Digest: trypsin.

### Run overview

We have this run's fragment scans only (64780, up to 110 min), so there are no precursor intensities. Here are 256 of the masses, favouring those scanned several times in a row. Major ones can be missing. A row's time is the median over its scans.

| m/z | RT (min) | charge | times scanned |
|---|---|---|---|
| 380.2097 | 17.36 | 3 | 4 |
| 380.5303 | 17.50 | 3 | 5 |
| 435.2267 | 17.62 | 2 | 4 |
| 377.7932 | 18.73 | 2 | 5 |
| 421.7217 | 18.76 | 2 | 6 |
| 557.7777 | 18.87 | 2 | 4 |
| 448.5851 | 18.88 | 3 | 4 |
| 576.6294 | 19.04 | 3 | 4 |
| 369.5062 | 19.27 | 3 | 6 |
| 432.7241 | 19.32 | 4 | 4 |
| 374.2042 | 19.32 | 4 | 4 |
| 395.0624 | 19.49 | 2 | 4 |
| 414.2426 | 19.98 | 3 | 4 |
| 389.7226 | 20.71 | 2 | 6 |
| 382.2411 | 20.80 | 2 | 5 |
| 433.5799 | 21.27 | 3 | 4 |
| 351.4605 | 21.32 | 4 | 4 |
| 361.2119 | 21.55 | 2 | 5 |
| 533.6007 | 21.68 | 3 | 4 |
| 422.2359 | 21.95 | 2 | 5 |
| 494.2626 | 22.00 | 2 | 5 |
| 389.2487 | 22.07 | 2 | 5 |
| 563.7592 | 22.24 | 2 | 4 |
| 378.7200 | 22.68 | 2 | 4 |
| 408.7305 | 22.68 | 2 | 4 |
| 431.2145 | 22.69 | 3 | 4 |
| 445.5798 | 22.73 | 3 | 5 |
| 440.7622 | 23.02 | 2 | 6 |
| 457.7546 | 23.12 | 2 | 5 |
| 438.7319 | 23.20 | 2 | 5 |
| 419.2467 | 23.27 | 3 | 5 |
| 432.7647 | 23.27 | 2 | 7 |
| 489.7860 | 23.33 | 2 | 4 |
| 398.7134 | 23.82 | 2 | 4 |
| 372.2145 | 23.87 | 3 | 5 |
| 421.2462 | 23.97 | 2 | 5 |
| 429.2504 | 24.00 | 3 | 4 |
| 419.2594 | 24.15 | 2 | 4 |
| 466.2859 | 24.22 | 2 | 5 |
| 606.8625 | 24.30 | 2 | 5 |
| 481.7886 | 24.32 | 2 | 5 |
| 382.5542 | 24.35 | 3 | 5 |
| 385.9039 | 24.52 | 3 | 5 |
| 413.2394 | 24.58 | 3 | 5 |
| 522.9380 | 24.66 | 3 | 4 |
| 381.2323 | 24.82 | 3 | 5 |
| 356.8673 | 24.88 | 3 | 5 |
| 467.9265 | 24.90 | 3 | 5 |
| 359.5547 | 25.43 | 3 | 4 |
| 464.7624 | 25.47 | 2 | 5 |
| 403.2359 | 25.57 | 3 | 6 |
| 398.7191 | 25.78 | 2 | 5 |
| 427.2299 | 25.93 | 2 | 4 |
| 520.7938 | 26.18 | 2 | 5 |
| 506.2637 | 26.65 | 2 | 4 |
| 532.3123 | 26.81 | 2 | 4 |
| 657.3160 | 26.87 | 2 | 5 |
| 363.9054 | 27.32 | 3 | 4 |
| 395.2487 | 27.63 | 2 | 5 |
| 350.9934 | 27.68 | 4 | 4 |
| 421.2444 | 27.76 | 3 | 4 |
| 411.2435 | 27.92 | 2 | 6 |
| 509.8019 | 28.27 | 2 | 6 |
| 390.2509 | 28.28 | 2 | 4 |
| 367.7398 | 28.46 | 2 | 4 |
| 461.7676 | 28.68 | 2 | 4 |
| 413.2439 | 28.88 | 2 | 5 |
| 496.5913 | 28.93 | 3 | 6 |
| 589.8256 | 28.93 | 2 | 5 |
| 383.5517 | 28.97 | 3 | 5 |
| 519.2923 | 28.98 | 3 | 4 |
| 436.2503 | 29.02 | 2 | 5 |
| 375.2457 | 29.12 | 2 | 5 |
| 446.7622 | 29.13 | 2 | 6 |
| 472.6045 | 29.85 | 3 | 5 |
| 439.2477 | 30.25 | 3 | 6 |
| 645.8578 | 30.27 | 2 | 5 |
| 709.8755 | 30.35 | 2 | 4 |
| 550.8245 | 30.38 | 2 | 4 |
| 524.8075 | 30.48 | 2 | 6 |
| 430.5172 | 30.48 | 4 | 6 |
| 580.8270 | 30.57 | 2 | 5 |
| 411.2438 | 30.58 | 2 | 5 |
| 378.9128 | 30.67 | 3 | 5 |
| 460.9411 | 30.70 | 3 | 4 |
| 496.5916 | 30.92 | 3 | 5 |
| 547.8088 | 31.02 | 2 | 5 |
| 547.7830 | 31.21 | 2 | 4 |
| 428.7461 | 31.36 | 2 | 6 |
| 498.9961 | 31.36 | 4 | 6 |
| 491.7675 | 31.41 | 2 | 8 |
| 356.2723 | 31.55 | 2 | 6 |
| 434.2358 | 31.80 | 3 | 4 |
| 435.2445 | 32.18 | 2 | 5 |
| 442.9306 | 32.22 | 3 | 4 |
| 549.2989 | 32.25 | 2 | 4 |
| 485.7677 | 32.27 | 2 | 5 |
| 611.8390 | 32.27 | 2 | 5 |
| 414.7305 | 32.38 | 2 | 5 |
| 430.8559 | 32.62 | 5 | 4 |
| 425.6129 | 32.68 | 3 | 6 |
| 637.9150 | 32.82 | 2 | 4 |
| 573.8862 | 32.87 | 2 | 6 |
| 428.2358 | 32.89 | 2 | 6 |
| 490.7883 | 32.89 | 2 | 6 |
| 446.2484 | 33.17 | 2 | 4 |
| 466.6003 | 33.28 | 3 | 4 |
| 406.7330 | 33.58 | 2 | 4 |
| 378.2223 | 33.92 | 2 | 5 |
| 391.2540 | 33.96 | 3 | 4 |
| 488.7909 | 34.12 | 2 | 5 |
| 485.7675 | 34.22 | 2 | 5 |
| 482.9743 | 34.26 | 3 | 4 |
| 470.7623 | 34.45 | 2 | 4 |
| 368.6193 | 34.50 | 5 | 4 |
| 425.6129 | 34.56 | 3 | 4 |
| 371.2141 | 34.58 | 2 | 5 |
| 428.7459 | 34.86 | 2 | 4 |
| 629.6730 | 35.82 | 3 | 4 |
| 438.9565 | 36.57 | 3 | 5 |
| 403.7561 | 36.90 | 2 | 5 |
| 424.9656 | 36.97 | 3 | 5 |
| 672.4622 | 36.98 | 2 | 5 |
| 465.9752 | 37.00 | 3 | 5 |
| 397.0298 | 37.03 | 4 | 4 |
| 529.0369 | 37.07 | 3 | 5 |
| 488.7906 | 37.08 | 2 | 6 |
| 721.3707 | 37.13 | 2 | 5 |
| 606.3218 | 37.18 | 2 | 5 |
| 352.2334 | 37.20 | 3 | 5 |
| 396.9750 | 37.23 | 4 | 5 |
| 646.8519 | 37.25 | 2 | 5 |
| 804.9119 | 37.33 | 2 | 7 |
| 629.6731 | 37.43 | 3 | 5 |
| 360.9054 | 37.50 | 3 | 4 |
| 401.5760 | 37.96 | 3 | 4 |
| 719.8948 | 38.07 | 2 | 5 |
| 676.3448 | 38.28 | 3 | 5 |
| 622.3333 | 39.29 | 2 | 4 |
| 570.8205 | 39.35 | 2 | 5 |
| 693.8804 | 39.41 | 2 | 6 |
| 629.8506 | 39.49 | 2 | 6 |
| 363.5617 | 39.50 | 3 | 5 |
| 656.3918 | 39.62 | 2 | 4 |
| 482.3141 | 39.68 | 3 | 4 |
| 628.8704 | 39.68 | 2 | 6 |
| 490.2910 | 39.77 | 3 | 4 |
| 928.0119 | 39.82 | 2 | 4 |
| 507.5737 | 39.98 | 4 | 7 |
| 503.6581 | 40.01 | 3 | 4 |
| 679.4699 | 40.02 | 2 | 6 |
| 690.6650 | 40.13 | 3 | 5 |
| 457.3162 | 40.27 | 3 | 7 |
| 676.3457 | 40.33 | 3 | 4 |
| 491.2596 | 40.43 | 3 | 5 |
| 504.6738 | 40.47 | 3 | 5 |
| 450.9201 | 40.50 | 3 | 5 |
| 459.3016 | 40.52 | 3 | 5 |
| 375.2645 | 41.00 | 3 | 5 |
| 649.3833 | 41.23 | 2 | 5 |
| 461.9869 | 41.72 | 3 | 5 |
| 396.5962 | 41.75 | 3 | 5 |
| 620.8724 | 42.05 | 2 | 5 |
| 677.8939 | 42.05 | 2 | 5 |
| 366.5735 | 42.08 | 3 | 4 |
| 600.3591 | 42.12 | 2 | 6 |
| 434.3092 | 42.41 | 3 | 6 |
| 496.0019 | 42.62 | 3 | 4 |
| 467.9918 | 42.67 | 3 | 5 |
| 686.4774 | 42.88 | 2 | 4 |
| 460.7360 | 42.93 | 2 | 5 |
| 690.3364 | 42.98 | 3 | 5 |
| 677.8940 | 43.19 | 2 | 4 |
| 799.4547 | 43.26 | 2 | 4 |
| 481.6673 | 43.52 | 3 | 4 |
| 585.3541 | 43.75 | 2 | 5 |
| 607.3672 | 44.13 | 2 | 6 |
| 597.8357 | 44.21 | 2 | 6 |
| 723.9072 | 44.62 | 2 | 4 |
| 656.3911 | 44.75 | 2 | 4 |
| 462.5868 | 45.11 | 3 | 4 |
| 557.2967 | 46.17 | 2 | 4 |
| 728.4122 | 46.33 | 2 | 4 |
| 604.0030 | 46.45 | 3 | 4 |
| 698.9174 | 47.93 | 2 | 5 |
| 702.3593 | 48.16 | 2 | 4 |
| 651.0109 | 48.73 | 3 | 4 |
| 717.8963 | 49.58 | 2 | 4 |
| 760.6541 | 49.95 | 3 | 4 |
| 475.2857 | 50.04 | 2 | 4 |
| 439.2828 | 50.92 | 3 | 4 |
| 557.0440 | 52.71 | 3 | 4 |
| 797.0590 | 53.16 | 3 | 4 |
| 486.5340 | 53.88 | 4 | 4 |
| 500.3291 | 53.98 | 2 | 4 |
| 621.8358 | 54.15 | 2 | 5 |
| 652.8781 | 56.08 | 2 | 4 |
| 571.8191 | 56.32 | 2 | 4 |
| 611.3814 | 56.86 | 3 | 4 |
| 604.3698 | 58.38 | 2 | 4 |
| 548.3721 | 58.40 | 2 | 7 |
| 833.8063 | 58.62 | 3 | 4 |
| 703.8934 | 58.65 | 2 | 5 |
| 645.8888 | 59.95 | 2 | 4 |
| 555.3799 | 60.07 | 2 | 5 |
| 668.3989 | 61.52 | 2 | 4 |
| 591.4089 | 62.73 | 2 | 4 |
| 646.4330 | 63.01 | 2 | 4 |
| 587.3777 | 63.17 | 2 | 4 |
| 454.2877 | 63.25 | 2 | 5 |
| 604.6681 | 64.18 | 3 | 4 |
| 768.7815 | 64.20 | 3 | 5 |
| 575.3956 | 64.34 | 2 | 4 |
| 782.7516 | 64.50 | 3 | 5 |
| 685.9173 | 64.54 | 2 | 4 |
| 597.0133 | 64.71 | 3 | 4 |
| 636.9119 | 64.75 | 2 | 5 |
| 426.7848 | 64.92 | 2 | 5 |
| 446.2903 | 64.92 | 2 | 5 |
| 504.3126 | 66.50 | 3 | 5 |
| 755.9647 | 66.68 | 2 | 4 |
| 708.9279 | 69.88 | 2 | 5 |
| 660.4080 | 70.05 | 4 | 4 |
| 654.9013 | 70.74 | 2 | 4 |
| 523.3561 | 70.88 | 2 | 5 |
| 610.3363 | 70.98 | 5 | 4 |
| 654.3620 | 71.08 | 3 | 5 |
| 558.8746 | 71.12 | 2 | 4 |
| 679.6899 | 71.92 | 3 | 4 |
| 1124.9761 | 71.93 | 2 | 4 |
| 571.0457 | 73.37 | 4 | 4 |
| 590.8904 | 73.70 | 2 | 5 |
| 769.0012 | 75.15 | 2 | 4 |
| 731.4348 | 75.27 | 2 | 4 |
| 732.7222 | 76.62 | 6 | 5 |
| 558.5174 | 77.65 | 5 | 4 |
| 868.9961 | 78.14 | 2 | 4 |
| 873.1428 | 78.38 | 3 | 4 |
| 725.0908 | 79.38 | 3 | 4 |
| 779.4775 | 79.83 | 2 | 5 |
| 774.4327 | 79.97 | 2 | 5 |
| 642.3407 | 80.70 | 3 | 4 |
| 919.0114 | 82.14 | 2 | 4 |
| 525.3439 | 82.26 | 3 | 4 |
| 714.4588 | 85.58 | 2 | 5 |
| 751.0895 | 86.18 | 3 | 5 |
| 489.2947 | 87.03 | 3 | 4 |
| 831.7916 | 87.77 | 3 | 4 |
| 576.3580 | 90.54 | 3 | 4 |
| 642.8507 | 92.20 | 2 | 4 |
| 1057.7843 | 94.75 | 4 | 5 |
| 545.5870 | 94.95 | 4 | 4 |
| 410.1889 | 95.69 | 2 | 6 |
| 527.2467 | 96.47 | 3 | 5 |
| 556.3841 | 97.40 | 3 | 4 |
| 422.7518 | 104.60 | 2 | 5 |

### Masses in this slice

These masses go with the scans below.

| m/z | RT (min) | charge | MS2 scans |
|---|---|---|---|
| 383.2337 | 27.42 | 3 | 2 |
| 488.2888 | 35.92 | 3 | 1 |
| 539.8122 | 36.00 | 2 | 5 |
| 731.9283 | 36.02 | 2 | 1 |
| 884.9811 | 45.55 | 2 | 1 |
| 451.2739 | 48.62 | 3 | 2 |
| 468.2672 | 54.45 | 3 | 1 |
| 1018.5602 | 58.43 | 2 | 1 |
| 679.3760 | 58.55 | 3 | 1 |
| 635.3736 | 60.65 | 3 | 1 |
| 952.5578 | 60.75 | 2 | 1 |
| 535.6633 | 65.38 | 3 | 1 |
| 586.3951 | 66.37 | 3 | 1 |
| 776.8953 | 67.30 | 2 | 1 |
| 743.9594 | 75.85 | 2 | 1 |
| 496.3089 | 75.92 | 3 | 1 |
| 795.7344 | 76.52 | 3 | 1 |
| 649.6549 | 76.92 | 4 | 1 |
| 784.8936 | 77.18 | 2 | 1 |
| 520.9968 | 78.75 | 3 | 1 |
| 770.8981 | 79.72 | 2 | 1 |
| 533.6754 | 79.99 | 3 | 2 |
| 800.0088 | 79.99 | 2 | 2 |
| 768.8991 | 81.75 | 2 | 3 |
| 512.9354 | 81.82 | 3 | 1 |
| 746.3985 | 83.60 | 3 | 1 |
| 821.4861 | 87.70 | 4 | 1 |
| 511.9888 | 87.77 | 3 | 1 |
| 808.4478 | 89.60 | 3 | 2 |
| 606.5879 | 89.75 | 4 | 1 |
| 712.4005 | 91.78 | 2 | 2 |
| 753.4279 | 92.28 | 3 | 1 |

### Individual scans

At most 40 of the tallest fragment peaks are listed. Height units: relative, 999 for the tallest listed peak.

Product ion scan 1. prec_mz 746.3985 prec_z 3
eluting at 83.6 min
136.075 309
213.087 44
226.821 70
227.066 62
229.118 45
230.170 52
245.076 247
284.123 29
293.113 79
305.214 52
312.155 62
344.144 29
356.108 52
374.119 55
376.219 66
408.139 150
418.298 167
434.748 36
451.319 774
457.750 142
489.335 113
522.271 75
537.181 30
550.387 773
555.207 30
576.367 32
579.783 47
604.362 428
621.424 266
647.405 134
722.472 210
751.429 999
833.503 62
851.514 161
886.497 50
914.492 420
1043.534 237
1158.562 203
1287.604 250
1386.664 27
Putative peptide: [+304.2071]-IADFYEDEVETAVK[+304.2071]
Confidence in the match: 99%
Alternative assignments: none in contention
Ions assigned:
  136.075 Imm-Y
  227.066 int ED-H2O
  229.118 int EV
  245.076 int ED
  293.113 int YE
  305.214 intact tag
  344.144 int DEV
  356.108 int EDE-H2O
  374.119 int EDE
  408.139 int YED
  418.298 b1
  451.319 y1
  489.335 b2
  537.181 int YEDE
  550.387 y2
  555.207 int DFYE
  576.367 a3
  604.362 b3
  621.424 y3
  722.472 y4
  751.429 b4
  833.503 y5-H2O
  851.514 y5
  886.497 a5
  914.492 b5
  1043.534 b6
  1158.562 b7
  1287.604 b8
  1386.664 b9

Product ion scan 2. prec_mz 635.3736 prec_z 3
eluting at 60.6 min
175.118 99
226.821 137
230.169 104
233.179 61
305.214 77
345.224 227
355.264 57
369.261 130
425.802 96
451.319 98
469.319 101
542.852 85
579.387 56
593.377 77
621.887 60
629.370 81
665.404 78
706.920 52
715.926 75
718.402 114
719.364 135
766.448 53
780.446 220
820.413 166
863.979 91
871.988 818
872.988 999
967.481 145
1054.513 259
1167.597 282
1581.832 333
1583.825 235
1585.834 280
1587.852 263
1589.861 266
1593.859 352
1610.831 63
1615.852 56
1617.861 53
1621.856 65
Putative peptide: [+304.2071]-K[+304.2071]LSFTGSTEIGR
Confidence in the match: 99%
Alternative assignments: none in contention
Ions assigned:
  175.118 y1
  305.214 intact tag
  345.224 y3
  369.261 b1(2+)
  425.802 b2(2+)
  469.319 b3(2+)
  542.852 b4(2+)
  593.377 b5(2+)
  621.887 b6(2+)
  629.370 precursor-H2O(3+)
  665.404 b7(2+)
  706.920 b8-H2O(2+)
  715.926 b8(2+)
  719.364 y7
  780.446 b9(2+)
  820.413 y8
  967.481 y9
  1054.513 y10
  1167.597 y11

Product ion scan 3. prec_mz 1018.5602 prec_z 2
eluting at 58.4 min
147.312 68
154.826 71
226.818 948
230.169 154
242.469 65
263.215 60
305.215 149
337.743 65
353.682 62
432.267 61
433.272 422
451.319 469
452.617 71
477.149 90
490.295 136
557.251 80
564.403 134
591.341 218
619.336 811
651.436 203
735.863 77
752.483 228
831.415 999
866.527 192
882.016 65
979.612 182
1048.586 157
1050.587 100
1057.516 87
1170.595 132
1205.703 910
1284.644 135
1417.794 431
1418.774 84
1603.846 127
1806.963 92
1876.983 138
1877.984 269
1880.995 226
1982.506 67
Putative peptide: [+304.2071]-QGEPDPELNTSLK[+304.2071]
Confidence in the match: 99%
Alternative assignments: none in contention
Ions assigned:
  305.215 intact tag
  433.272 b1
  451.319 y1
  490.295 b2
  564.403 y2
  591.341 a3
  619.336 b3
  651.436 y3
  752.483 y4
  831.415 b5
  866.527 y5
  979.612 y6
  1057.516 b7
  1170.595 b8
  1205.703 y8
  1284.644 b9
  1417.794 y10
  1603.846 y12

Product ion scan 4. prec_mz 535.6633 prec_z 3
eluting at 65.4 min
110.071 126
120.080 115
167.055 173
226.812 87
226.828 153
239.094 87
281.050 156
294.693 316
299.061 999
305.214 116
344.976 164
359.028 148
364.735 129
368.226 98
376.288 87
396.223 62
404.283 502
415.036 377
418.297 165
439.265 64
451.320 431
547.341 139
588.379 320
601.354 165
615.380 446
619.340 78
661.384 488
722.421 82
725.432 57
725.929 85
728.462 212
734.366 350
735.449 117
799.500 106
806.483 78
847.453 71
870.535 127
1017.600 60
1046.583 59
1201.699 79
Putative peptide: [+304.2071]-VPGGLAAFHK[+304.2071]
Confidence in the match: 99%
Alternative assignments: none in contention
Ions assigned:
  110.071 Imm-H
  120.080 Imm-F
  294.693 y2(2+)
  305.214 intact tag
  368.226 y3(2+)
  376.288 a1
  396.223 int PGGLA
  404.283 b1
  439.265 y5(2+)
  451.320 y1
  588.379 y2
  601.354 y9(2+)
  615.380 b4
  728.462 b5
  735.449 y3
  799.500 b6
  806.483 y4
  870.535 b7
  1017.600 b8
  1201.699 y9

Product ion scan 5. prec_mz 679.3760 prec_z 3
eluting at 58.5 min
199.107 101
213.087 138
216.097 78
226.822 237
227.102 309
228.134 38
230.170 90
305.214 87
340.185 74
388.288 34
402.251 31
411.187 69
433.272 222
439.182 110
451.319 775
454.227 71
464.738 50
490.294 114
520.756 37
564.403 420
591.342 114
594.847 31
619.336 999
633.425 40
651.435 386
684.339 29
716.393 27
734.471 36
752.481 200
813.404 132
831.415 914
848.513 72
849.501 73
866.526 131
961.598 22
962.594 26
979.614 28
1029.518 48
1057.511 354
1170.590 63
The same neutral mass as scan 3, at another charge and at about the same time. The peaks in common include scan 3's b7, b8, y1, y2, y3, y4, y5 and y6.
Putative peptide: [+304.2071]-QGEPDPELNTSLK[+304.2071]
Confidence in the match: 99%
Alternative assignments: none in contention
Ions assigned:
  199.107 int EP-CO
  213.087 int PD
  216.097 int NT
  227.102 int EP
  228.134 int LN
  305.214 intact tag
  340.185 int PEL
  433.272 b1
  439.182 int EPDP
  451.319 y1
  454.227 int PELN
  490.294 b2
  564.403 y2
  591.342 a3
  594.847 y8-NH3(2+)
  619.336 b3
  633.425 y3-H2O
  651.435 y3
  716.393 b4
  734.471 y4-H2O
  752.481 y4
  813.404 b5-H2O
  831.415 b5
  848.513 y5-H2O
  849.501 y5-NH3
  866.526 y5
  961.598 y6-H2O
  962.594 y6-H2O iso1
  979.614 y6
  1029.518 a7
  1057.511 b7
  1170.590 b8

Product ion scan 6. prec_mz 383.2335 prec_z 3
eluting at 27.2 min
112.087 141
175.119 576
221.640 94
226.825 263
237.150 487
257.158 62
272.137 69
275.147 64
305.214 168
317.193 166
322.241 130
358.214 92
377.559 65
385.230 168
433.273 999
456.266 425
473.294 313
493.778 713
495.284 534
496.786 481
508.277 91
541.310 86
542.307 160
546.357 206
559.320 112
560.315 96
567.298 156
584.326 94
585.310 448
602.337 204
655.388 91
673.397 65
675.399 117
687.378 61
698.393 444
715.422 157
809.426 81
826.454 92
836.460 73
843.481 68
Putative peptide: [+304.2071]-QIEAARR
Confidence in the match: 95%
Alternative assignments: none in contention
Ions assigned:
  112.087 Imm-R-NH3
  175.119 y1
  237.150 y4(2+)
  305.214 intact tag
  358.214 y6(2+)
  377.559 precursor-NH3(3+)
  385.230 y3-NH3
  433.273 b1
  456.266 y4-NH3
  473.294 y4
  546.357 b2
  584.326 y5-H2O
  585.310 y5-NH3
  602.337 y5
  675.399 b3
  698.393 y6-NH3
  715.422 y6

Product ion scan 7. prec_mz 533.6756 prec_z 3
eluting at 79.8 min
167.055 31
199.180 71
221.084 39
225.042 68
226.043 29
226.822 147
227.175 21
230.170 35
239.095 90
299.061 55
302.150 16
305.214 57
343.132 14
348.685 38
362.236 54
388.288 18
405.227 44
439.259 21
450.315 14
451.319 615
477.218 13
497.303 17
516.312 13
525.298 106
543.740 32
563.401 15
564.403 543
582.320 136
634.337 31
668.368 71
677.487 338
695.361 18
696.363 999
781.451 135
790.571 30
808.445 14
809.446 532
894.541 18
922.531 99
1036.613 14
Putative peptide: [+304.2071]-GYGNLIIIK[+304.2071]
Confidence in the match: 99%
Alternative assignments: none in contention
Ions assigned:
  199.180 int LI-CO
  227.175 int LI
  305.214 intact tag
  362.236 b1
  451.319 y1
  497.303 a2
  525.298 b2
  564.403 y2
  582.320 b3
  668.368 a4
  677.487 y3
  696.363 b4
  781.451 a5
  790.571 y4
  809.446 b5
  894.541 a6
  922.531 b6

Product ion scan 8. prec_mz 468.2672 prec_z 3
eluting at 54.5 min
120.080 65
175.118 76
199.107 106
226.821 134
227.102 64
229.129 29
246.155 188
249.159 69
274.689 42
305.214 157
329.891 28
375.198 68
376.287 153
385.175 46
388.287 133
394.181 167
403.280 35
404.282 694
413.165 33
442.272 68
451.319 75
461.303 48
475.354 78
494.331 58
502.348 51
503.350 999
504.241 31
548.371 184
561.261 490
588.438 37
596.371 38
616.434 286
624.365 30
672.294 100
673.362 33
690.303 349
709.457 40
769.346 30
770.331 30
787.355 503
Putative peptide: [+304.2071]-VVLPEGEEAR
Confidence in the match: 99%
Alternative assignments: none in contention
Ions assigned:
  175.118 y1
  199.107 int PE-CO
  227.102 int PE
  229.129 y2-NH3
  246.155 y2
  305.214 intact tag
  375.198 y3
  376.287 a1
  385.175 y7-H2O(2+)
  394.181 y7(2+)
  404.282 b1
  413.165 int PEGE
  475.354 a2
  503.350 b2
  504.241 y4
  561.261 y5
  588.438 a3
  616.434 b3
  672.294 y6-H2O
  690.303 y6
  769.346 y7-H2O
  770.331 y7-NH3
  787.355 y7

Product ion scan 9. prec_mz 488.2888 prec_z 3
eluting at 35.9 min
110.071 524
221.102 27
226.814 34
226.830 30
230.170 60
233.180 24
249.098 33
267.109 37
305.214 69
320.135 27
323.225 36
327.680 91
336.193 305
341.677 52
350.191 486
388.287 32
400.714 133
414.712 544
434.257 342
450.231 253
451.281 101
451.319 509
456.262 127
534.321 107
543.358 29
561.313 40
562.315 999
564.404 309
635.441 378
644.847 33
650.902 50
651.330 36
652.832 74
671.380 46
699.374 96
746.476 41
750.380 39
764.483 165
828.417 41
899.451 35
Putative peptide: [+304.2071]-EQHEALK[+304.2071]
Confidence in the match: 99%
Alternative assignments: none in contention
Ions assigned:
  110.071 Imm-H
  249.098 int HE-H2O
  267.109 int HE
  305.214 intact tag
  341.677 b3-NH3(2+)
  350.191 b3(2+)
  414.712 b4(2+)
  434.257 b1
  450.231 b5(2+)
  451.319 y1
  534.321 a2
  562.315 b2
  564.404 y2
  635.441 y3
  671.380 a3
  699.374 b3
  746.476 y4-H2O
  764.483 y4
  828.417 b4
  899.451 b5

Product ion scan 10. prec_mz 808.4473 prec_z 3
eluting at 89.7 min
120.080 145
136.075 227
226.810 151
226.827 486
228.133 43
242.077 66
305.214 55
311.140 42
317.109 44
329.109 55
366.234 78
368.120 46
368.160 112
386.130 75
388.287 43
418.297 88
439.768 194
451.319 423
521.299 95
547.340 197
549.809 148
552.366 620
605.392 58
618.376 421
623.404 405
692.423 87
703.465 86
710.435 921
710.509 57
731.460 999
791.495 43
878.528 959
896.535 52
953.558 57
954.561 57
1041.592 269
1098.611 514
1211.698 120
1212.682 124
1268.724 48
Putative peptide: [+304.2071]-LEALFYGLGSDGSVSATK[+304.2071]
Confidence in the match: 99%
Alternative assignments: none in contention
Ions assigned:
  120.080 Imm-F
  136.075 Imm-Y
  228.133 int GLG
  305.214 intact tag
  311.140 int FY
  317.109 int GSDG
  368.160 int FYG
  418.297 b1
  439.768 y6-H2O(2+)
  451.319 y1
  547.340 b2
  552.366 y2
  605.392 y3-H2O
  618.376 b3
  623.404 y3
  692.423 y4-H2O
  703.465 a4
  710.435 y4
  731.460 b4
  791.495 y5-H2O
  878.528 b5
  896.535 y6
  953.558 y7
  954.561 y7 iso1
  1041.592 b6
  1098.611 b7
  1211.698 b8
  1268.724 b9

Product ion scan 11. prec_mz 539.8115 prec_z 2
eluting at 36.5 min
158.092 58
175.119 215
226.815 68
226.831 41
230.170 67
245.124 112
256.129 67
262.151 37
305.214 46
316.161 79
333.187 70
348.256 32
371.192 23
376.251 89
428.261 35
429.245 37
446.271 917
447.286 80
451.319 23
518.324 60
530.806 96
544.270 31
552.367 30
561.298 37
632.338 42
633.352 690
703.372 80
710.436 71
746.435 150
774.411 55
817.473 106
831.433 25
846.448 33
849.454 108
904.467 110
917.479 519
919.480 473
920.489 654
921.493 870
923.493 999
Putative peptide: [+304.2071]-AAADIASR
Confidence in the match: 99%
Alternative assignments: none in contention
Ions assigned:
  158.092 y1-NH3
  175.119 y1
  245.124 y2-NH3
  262.151 y2
  305.214 intact tag
  316.161 y3-NH3
  333.187 y3
  348.256 a1
  371.192 int AADI
  376.251 b1
  428.261 y4-H2O
  429.245 y4-NH3
  446.271 y4
  447.286 b2
  518.324 b3
  530.806 precursor-H2O(2+)
  544.270 y5-NH3
  561.298 y5
  632.338 y6
  633.352 b4
  703.372 y7
  746.435 b5
  817.473 b6

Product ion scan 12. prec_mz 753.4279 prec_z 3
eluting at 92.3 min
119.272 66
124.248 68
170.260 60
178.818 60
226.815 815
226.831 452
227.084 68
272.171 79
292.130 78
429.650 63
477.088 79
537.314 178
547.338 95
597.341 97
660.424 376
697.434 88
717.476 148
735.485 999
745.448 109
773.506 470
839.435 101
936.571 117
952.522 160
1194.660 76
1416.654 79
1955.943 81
Putative peptide: [+304.2071]-LEIIYQELINSTPPAPR
Confidence in the match: 99%
Alternative assignments: none in contention
Ions assigned:
  272.171 y2
  537.314 y5
  547.338 b2
  660.424 b3
  773.506 b4
  839.435 y8
  936.571 b5
  952.522 y9

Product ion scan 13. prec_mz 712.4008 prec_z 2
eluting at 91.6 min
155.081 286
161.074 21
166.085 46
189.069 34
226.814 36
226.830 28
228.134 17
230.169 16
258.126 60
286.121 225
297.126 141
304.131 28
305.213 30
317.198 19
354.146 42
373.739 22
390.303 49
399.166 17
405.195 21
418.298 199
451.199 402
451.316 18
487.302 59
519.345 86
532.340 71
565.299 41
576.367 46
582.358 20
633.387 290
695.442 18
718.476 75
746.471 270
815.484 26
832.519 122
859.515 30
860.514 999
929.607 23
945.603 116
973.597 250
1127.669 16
Putative peptide: [+304.2071]-ITGGLNIPGMF
Confidence in the match: 99%
Alternative assignments: none in contention
Ions assigned:
  155.081 int PG
  161.074 int GM-CO
  166.085 y1
  189.069 int GM
  228.134 int LN
  286.121 int PGM
  297.126 y2
  305.213 intact tag
  354.146 y3
  390.303 a1
  418.298 b1
  451.199 y4
  519.345 b2
  576.367 b3
  633.387 b4
  718.476 a5
  746.471 b5
  832.519 a6
  860.514 b6
  945.603 a7
  973.597 b7
  1127.669 b9

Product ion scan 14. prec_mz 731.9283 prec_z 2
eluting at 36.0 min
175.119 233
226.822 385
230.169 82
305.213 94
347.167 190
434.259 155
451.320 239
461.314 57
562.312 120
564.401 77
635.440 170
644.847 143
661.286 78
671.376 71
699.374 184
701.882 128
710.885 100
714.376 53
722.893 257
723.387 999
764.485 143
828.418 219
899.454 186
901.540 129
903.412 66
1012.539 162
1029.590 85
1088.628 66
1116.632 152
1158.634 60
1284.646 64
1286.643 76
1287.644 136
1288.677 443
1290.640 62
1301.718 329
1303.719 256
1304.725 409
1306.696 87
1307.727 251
The same neutral mass as scan 9, in a different charge state and at about the same time. The peaks in common include that scan's b2, b3, b4, b5, y1, y2, y3 and y4.
Putative peptide: [+304.2071]-EQHEALK[+304.2071]
Confidence in the match: 99%
Alternative assignments: none in contention
Ions assigned:
  305.213 intact tag
  434.259 b1
  451.320 y1
  562.312 b2
  564.401 y2
  635.440 y3
  671.376 a3
  699.374 b3
  764.485 y4
  828.418 b4
  899.454 b5
  901.540 y5
  1012.539 b6
  1029.590 y6

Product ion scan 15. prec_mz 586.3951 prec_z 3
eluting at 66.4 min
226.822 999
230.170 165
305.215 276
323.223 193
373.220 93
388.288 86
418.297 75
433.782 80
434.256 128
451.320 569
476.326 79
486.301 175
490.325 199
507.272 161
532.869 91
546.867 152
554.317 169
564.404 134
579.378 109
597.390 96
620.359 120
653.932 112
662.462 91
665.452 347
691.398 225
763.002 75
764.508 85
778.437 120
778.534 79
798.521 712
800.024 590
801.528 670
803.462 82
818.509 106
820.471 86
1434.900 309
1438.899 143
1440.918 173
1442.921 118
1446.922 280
Putative peptide: [+304.2071]-EK[+304.2071]LITLK[+304.2071]
Confidence in the match: 90%
Alternative assignments: [+304.2071]-EK[+304.2071]ILTLK[+304.2071] (prob. 5%)
The sequence fits with Ile and with Leu.
Ions assigned, assuming the first:
  305.215 intact tag
  433.782 b2(2+)
  434.256 b1
  451.320 y1
  490.325 b3(2+)
  546.867 b4(2+)
  564.404 y2
  597.390 b5(2+)
  653.932 b6(2+)
  662.462 y6(2+)
  665.452 y3
  778.534 y4

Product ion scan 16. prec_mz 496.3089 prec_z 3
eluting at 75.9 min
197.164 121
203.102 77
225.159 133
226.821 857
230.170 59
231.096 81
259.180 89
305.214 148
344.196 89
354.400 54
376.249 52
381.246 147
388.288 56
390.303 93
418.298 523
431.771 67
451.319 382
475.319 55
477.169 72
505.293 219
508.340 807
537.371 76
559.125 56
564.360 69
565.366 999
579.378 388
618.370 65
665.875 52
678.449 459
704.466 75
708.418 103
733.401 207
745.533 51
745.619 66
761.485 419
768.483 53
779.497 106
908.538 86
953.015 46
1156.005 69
Putative peptide: [+304.2071]-LFLTEAGK[+304.2071]
Confidence in the match: 99%
Alternative assignments: none in contention
Ions assigned:
  203.102 int TE-CO
  231.096 int TE
  305.214 intact tag
  390.303 a1
  418.298 b1
  451.319 y1
  508.340 y2
  537.371 a2
  565.366 b2
  579.378 y3
  678.449 b3
  708.418 y4
  761.485 b4-H2O
  779.497 b4
  908.538 b5

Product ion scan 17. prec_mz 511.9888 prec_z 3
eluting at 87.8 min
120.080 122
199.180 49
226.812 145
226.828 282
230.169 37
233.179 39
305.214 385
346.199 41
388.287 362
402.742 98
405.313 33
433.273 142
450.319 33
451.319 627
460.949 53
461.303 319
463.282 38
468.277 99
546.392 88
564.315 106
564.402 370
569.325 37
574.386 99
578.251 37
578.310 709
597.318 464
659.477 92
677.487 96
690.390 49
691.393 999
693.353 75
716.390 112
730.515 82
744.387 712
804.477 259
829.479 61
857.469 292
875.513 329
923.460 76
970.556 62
Putative peptide: [+304.2071]-YEFLLLK[+304.2071]
Confidence in the match: 99%
Alternative assignments: none in contention
Ions assigned:
  120.080 Imm-F
  305.214 intact tag
  451.319 y1
  468.277 b1
  546.392 y2-H2O
  564.402 y2
  569.325 a2
  597.318 b2
  659.477 y3-H2O
  677.487 y3
  716.390 a3
  744.387 b3
  829.479 a4
  857.469 b4
  970.556 b5

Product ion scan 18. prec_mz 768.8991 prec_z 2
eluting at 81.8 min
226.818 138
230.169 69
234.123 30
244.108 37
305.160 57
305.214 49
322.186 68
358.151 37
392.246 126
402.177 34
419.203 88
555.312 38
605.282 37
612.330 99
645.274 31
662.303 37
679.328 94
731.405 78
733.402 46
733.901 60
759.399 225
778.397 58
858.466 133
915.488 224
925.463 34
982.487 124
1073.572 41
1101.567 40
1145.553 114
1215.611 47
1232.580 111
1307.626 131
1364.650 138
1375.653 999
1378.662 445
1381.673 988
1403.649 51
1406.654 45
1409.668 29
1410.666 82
Putative peptide: [+304.2071]-SYGFVGWNFR
Confidence in the match: 99%
Alternative assignments: none in contention
Ions assigned:
  305.160 y2-NH3
  305.214 intact tag
  322.186 y2
  358.151 int GWN
  392.246 b1
  419.203 y3-NH3
  555.312 b2
  605.282 y4-NH3
  612.330 b3
  662.303 y5-NH3
  679.328 y5
  731.405 a4
  759.399 b4
  778.397 y6
  858.466 b5
  915.488 b6
  925.463 y7
  982.487 y8
  1073.572 a7
  1101.567 b7
  1145.553 y9
  1215.611 b8

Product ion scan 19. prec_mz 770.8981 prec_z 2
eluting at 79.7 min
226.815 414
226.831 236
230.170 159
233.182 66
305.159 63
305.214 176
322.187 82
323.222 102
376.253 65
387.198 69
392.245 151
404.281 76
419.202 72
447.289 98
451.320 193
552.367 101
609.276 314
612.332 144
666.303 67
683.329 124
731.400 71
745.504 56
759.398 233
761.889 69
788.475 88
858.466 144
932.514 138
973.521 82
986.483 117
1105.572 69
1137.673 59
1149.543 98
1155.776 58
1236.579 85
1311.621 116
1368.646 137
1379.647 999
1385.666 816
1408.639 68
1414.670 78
Relative to scan 18, the neutral mass is about 4.00 Da heavier. The peaks in common include that scan's b1, b3, b4, b5 and y2. Moved by the same mass: that scan's b7 to 1105.572, y5 to 683.329, y8 to 986.483, y9 to 1149.543.
Putative peptide: [+304.2071]-SYGFVGW[+3.9949]NFR
Confidence in the match: 90%
Alternative assignments: none in contention
Ions assigned:
  305.159 y2-NH3
  305.214 intact tag
  322.187 y2
  392.245 b1
  419.202 y3-NH3
  609.276 y4-NH3
  612.332 b3
  666.303 y5-NH3
  683.329 y5
  731.400 a4
  759.398 b4
  761.889 precursor-H2O(2+)
  858.466 b5
  986.483 y8
  1105.572 b7
  1149.543 y9

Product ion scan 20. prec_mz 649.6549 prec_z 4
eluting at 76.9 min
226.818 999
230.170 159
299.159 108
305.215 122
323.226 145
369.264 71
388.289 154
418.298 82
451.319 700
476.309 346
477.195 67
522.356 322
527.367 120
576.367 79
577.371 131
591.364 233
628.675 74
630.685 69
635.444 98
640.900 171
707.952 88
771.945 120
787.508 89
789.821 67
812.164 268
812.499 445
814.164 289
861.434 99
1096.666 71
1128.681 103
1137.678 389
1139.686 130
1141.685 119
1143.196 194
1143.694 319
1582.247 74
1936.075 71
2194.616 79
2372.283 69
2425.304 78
Putative peptide: [+304.2071]-K[+304.2071]VDVMVFDAVK[+304.2071]K[+304.2071]
Confidence in the match: 99%
Alternative assignments: none in contention
Ions assigned:
  305.215 intact tag
  369.264 b1(2+)
  451.319 y1
  476.309 b3(2+)
  527.367 y4(2+)
  576.367 y5-NH3(2+)
  591.364 b5(2+)
  640.900 b6(2+)
  707.952 y7(2+)
  771.945 b8(2+)

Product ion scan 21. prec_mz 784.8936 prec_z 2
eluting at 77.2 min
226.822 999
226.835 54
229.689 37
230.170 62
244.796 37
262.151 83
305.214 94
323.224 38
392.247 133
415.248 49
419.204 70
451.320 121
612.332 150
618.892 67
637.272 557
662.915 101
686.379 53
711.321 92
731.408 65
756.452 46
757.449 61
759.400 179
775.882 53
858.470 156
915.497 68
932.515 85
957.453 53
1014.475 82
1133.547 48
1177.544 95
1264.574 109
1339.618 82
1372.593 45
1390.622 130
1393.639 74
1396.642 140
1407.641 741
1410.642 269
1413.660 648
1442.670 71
Against scan 18, this peptide measures about 31.99 Da heavier. The peaks in common include that scan's b1, b3, b4, b5 and b6. Moved by the same mass: that scan's y5 to 711.321, y7 to 957.453, y8 to 1014.475, y9 to 1177.544.
Putative peptide: [+304.2071]-SYGFVGW[+31.9898]NFR
Confidence in the match: 90%
Alternative assignments: none in contention
Ions assigned:
  305.214 intact tag
  392.247 b1
  419.204 y3-NH3
  612.332 b3
  637.272 y4-NH3
  711.321 y5
  731.408 a4
  759.400 b4
  775.882 precursor-H2O(2+)
  858.470 b5
  915.497 b6
  957.453 y7
  1014.475 y8
  1177.544 y9

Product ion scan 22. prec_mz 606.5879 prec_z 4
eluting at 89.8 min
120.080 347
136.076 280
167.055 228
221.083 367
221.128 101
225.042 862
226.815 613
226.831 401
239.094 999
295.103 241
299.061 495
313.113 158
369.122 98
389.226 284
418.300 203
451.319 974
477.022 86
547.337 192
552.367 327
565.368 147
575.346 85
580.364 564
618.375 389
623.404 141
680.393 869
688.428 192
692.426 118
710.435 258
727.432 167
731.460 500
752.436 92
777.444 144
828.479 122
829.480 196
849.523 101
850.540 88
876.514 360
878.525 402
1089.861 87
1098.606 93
The same neutral mass as scan 10, in a different charge state and at about the same time. The peaks in common include scan 10's b3, b4, b5, b7, y1, y2, y3 and y4.
Putative peptide: [+304.2071]-LEALFYGLGSDGSVSATK[+304.2071]
Confidence in the match: 99%
Alternative assignments: none in contention
Ions assigned:
  120.080 Imm-F
  136.076 Imm-Y
  418.300 b1
  451.319 y1
  547.337 b2
  552.367 y2
  618.375 b3
  623.404 y3
  692.426 y4-H2O
  710.435 y4
  731.460 b4
  878.525 b5
  1098.606 b7

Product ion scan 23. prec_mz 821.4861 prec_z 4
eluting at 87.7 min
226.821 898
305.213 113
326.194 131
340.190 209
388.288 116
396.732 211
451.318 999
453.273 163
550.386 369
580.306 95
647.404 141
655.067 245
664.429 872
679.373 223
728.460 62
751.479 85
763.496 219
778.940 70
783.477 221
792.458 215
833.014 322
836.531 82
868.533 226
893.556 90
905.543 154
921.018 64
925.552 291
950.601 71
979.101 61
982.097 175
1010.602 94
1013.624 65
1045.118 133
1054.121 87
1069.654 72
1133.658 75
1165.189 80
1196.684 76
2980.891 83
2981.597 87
Putative peptide: [+304.2071]-M[+15.9949]QVILLDK[+304.2071]VANLGSLGDQVNVK[+304.2071]
Confidence in the match: 99%
Alternative assignments: none in contention
Ions assigned:
  305.213 intact tag
  451.318 y1
  550.386 y2
  580.306 b2
  647.404 y3-NH3
  664.429 y3
  679.373 b3
  728.460 b4-CH4SO
  763.496 y4
  783.477 b8(2+)
  792.458 b4
  833.014 b9(2+)
  868.533 b10(2+)
  905.543 b5
  925.552 b11(2+)
  982.097 b12(2+)
  1010.602 b13(2+)
  1045.118 b14-H2O(2+)
  1054.121 b14(2+)
  1069.654 b7-CH4SO
  1133.658 b7
  1196.684 b17(2+)

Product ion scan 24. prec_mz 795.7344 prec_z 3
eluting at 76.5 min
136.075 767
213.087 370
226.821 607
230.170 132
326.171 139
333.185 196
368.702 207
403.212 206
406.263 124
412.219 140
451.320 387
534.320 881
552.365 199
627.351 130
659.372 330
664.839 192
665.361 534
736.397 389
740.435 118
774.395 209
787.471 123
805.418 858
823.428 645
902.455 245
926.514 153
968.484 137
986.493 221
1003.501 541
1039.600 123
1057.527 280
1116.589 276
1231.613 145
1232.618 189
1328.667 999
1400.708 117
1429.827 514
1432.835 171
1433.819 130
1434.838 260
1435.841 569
Putative peptide: [+304.2071]-TQMASYAPDITQDEELLR
Confidence in the match: 99%
Alternative assignments: none in contention
Ions assigned:
  136.075 Imm-Y
  213.087 int PD
  326.171 int PDI
  406.263 b1
  534.320 b2
  659.372 y5
  664.839 y11(2+)
  665.361 b3
  736.397 b4
  774.395 y6
  805.418 b5-H2O
  823.428 b5
  902.455 y7
  968.484 b6-H2O
  986.493 b6
  1003.501 y8
  1057.527 b7
  1116.589 y9
  1231.613 y10
  1232.618 y10 iso1
  1328.667 y11

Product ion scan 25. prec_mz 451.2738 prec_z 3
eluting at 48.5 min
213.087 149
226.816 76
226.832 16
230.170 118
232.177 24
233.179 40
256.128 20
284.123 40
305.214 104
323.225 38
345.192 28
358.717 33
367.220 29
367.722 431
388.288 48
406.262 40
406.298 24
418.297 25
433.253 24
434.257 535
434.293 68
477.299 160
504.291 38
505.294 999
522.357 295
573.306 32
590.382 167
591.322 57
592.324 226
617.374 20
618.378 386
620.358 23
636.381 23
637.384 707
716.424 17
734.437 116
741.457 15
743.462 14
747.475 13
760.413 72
Putative peptide: [+304.2071]-EIAPDAK[+304.2071]
Confidence in the match: 50%
Alternative assignments: [+304.2071]-EIADPAK[+304.2071] (prob. 15%)
These differ by one swap of neighbours.
Ions assigned, assuming the first:
  213.087 int PD
  284.123 int APD
  305.214 intact tag
  358.717 y4-H2O(2+)
  367.722 y4(2+)
  406.262 a1
  434.257 b1
  434.293 y1-NH3
  522.357 y2
  590.382 a3
  618.378 b3
  620.358 y3-NH3
  637.384 y3
  716.424 y4-H2O
  734.437 y4

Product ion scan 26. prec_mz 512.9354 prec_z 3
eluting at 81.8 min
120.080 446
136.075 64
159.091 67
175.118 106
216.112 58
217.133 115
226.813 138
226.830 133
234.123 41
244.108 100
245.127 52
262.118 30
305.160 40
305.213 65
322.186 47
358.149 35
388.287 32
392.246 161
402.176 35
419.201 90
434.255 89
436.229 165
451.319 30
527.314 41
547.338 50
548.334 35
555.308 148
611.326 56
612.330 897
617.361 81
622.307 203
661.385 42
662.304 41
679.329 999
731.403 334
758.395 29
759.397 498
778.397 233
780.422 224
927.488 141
The same neutral mass as scan 18, in a different charge state and at about the same time. Recurring here: scan 18's b1, b2, b3, b4, y2, y5 and y6.
Putative peptide: [+304.2071]-SYGFVGWNFR
Confidence in the match: 99%
Alternative assignments: none in contention
Ions assigned:
  120.080 Imm-F
  136.075 Imm-Y
  159.091 Imm-W
  175.118 y1
  216.112 int GW-CO
  234.123 int NF-CO
  244.108 int GW
  262.118 int NF
  305.160 y2-NH3
  305.213 intact tag
  322.186 y2
  358.149 int GWN
  392.246 b1
  419.201 y3-NH3
  436.229 y3
  527.314 a2
  555.308 b2
  612.330 b3
  622.307 y4
  662.304 y5-NH3
  679.329 y5
  731.403 a4
  759.397 b4
  778.397 y6

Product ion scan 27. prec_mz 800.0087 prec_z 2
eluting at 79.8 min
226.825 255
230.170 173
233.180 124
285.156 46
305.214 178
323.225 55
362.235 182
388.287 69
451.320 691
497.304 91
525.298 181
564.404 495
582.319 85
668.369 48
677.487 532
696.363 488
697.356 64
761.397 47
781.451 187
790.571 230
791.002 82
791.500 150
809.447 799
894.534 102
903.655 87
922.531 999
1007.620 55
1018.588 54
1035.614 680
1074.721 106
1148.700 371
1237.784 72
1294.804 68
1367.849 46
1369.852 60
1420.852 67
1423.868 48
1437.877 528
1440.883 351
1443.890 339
Same neutral mass as scan 7, in a different charge state and at about the same time. Recurring here: scan 7's b3, b4, b5, b6, y1, y2, y3 and y4.
Putative peptide: [+304.2071]-GYGNLIIIK[+304.2071]
Confidence in the match: 99%
Alternative assignments: none in contention
Ions assigned:
  285.156 int GNL
  305.214 intact tag
  362.235 b1
  451.320 y1
  497.304 a2
  525.298 b2
  564.404 y2
  582.319 b3
  668.369 a4
  677.487 y3
  696.363 b4
  781.451 a5
  790.571 y4
  791.002 precursor-H2O(2+)
  791.500 precursor-NH3(2+)
  809.447 b5
  894.534 a6
  903.655 y5
  922.531 b6
  1007.620 a7
  1018.588 b7-NH3
  1035.614 b7
  1074.721 y7
  1148.700 b8
  1237.784 y8

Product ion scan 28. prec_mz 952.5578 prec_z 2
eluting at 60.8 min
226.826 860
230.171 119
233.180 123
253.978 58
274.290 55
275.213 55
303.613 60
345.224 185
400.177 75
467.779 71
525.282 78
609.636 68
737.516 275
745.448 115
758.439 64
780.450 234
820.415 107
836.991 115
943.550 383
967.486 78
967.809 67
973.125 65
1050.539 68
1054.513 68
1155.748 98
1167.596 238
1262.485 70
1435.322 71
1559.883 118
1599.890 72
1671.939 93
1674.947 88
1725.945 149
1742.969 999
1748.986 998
Same neutral mass as scan 2, in a different charge state and at about the same time. Shared peaks include scan 2's b9(2+), y3, y8, y9, y10 and y11.
Putative peptide: [+304.2071]-K[+304.2071]LSFTGSTEIGR
Confidence in the match: 99%
Alternative assignments: none in contention
Ions assigned:
  345.224 y3
  737.516 b1
  780.450 b9(2+)
  820.415 y8
  836.991 b10(2+)
  943.550 precursor-H2O(2+)
  967.486 y9
  1054.513 y10
  1167.596 y11
  1559.883 b9

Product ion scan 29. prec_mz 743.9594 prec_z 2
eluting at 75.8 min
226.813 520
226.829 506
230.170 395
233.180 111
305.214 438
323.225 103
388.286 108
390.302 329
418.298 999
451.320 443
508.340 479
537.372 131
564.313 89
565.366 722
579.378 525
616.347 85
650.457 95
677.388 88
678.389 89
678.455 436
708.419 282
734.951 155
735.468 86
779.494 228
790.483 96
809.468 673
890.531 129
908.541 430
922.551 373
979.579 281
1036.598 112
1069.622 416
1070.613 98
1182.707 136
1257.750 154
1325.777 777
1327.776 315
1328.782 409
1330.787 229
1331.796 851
Same neutral mass as scan 16, at another charge and at about the same time. Shared peaks include that scan's b2, b3, b4, b5, y1, y2, y3 and y4.
Putative peptide: [+304.2071]-LFLTEAGK[+304.2071]
Confidence in the match: 99%
Alternative assignments: none in contention
Ions assigned:
  305.214 intact tag
  390.302 a1
  418.298 b1
  451.320 y1
  508.340 y2
  537.372 a2
  565.366 b2
  579.378 y3
  650.457 a3
  678.455 b3
  708.419 y4
  734.951 precursor-H2O(2+)
  779.494 b4
  809.468 y5
  890.531 b5-H2O
  908.541 b5
  922.551 y6
  979.579 b6
  1036.598 b7
  1069.622 y7

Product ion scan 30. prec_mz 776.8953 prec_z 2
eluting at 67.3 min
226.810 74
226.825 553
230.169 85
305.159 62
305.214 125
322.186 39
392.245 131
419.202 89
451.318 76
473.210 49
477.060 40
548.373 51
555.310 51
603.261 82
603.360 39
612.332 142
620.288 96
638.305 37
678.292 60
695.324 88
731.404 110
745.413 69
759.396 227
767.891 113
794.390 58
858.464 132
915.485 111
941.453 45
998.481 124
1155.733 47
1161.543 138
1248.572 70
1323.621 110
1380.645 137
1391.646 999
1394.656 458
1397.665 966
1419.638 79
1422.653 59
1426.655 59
Relative to scan 26, this peptide measures about 15.99 Da heavier. The peaks in common include scan 26's b1, b2, b3, b4 and y2. Shifted by that mass: that scan's y4 to 638.305, y5 to 695.324, y6 to 794.390.
Putative peptide: [+304.2071]-SYGFVGW[+15.9949]NFR
Confidence in the match: 75%
Alternative assignments: none in contention
Ions assigned:
  305.159 y2-NH3
  305.214 intact tag
  322.186 y2
  392.245 b1
  419.202 y3-NH3
  473.210 int VGW[+15.9949]N
  555.310 b2
  612.332 b3
  620.288 y4-H2O
  638.305 y4
  678.292 y5-NH3
  695.324 y5
  731.404 a4
  759.396 b4
  767.891 precursor-H2O(2+)
  794.390 y6
  858.464 b5
  915.485 b6
  941.453 y7
  998.481 y8
  1161.543 y9

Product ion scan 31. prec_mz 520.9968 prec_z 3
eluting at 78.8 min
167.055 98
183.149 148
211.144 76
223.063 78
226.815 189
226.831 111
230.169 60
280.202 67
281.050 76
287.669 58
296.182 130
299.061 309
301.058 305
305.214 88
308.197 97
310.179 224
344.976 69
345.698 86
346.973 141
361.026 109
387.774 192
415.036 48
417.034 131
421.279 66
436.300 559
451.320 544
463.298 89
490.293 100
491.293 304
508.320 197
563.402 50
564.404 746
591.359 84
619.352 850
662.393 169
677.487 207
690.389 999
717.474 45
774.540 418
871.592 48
Putative peptide: [+304.2071]-WQAPPILK[+304.2071]
Confidence in the match: 99%
Alternative assignments: none in contention
Ions assigned:
  183.149 int PI-CO
  211.144 int PI
  305.214 intact tag
  308.197 int PPI
  387.774 y4(2+)
  421.279 int PPIL
  436.300 y5(2+)
  451.320 y1
  463.298 a1
  491.293 b1
  564.404 y2
  591.359 a2
  619.352 b2
  662.393 a3
  677.487 y3
  690.389 b3
  774.540 y4
  871.592 y5

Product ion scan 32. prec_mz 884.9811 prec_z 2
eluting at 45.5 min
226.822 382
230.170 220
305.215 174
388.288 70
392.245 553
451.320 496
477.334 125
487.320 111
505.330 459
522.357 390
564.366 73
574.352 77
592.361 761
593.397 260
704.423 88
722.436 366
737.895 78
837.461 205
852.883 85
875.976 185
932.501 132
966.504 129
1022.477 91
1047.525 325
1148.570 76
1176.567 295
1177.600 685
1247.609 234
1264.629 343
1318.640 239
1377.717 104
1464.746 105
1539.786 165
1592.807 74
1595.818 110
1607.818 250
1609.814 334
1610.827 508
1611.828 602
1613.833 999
Putative peptide: [+304.2071]-SISPNEDEAAK[+304.2071]
Confidence in the match: 99%
Alternative assignments: none in contention
Ions assigned:
  305.215 intact tag
  392.245 b1
  451.320 y1
  477.334 a2
  487.320 b2-H2O
  505.330 b2
  522.357 y2
  564.366 a3
  574.352 b3-H2O
  592.361 b3
  593.397 y3
  704.423 y4-H2O
  722.436 y4
  837.461 y5
  875.976 precursor-H2O(2+)
  932.501 b6
  966.504 y6
  1047.525 b7
  1148.570 a8
  1176.567 b8
  1177.600 y8
  1247.609 b9
  1264.629 y9
  1318.640 b10
  1377.717 y10

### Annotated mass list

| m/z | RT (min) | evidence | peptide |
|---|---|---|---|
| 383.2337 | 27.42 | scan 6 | [+304.2071]-QIEAARR |
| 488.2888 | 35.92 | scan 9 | [+304.2071]-EQHEALK[+304.2071] |
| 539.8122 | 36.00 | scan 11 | [+304.2071]-AAADIASR |
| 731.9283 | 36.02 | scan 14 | [+304.2071]-EQHEALK[+304.2071] |
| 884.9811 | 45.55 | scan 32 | [+304.2071]-SISPNEDEAAK[+304.2071] |
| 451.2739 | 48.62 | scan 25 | [+304.2071]-EIAPDAK[+304.2071] (only a guess) |
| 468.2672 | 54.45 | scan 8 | [+304.2071]-VVLPEGEEAR |
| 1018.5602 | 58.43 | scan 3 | [+304.2071]-QGEPDPELNTSLK[+304.2071] |
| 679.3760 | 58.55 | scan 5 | [+304.2071]-QGEPDPELNTSLK[+304.2071] |
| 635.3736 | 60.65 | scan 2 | [+304.2071]-K[+304.2071]LSFTGSTEIGR |
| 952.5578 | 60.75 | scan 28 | [+304.2071]-K[+304.2071]LSFTGSTEIGR |
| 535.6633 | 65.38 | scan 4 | [+304.2071]-VPGGLAAFHK[+304.2071] |
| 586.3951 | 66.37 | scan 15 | [+304.2071]-EK[+304.2071]LITLK[+304.2071] |
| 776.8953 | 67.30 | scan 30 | [+304.2071]-SYGFVGW[+15.9949]NFR (uncertain) |
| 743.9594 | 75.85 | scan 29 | [+304.2071]-LFLTEAGK[+304.2071] |
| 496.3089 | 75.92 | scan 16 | [+304.2071]-LFLTEAGK[+304.2071] |
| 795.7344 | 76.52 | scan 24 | [+304.2071]-TQMASYAPDITQDEELLR |
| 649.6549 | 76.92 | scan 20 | [+304.2071]-K[+304.2071]VDVMVFDAVK[+304.2071]K[+304.2071] |
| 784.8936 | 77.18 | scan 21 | [+304.2071]-SYGFVGW[+31.9898]NFR |
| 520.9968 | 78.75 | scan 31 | [+304.2071]-WQAPPILK[+304.2071] |
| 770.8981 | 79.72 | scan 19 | [+304.2071]-SYGFVGW[+3.9949]NFR |
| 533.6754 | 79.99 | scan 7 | [+304.2071]-GYGNLIIIK[+304.2071] |
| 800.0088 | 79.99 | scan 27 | [+304.2071]-GYGNLIIIK[+304.2071] |
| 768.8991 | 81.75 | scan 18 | [+304.2071]-SYGFVGWNFR |
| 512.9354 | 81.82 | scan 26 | [+304.2071]-SYGFVGWNFR |
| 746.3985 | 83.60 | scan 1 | [+304.2071]-IADFYEDEVETAVK[+304.2071] |
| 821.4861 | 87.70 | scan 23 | [+304.2071]-M[+15.9949]QVILLDK[+304.2071]VANLGSLGDQVNVK[+304.2071] |
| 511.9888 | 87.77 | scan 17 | [+304.2071]-YEFLLLK[+304.2071] |
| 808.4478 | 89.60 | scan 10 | [+304.2071]-LEALFYGLGSDGSVSATK[+304.2071] |
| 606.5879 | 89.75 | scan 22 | [+304.2071]-LEALFYGLGSDGSVSATK[+304.2071] |
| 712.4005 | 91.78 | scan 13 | [+304.2071]-ITGGLNIPGMF |
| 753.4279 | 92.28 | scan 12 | [+304.2071]-LEIIYQELINSTPPAPR |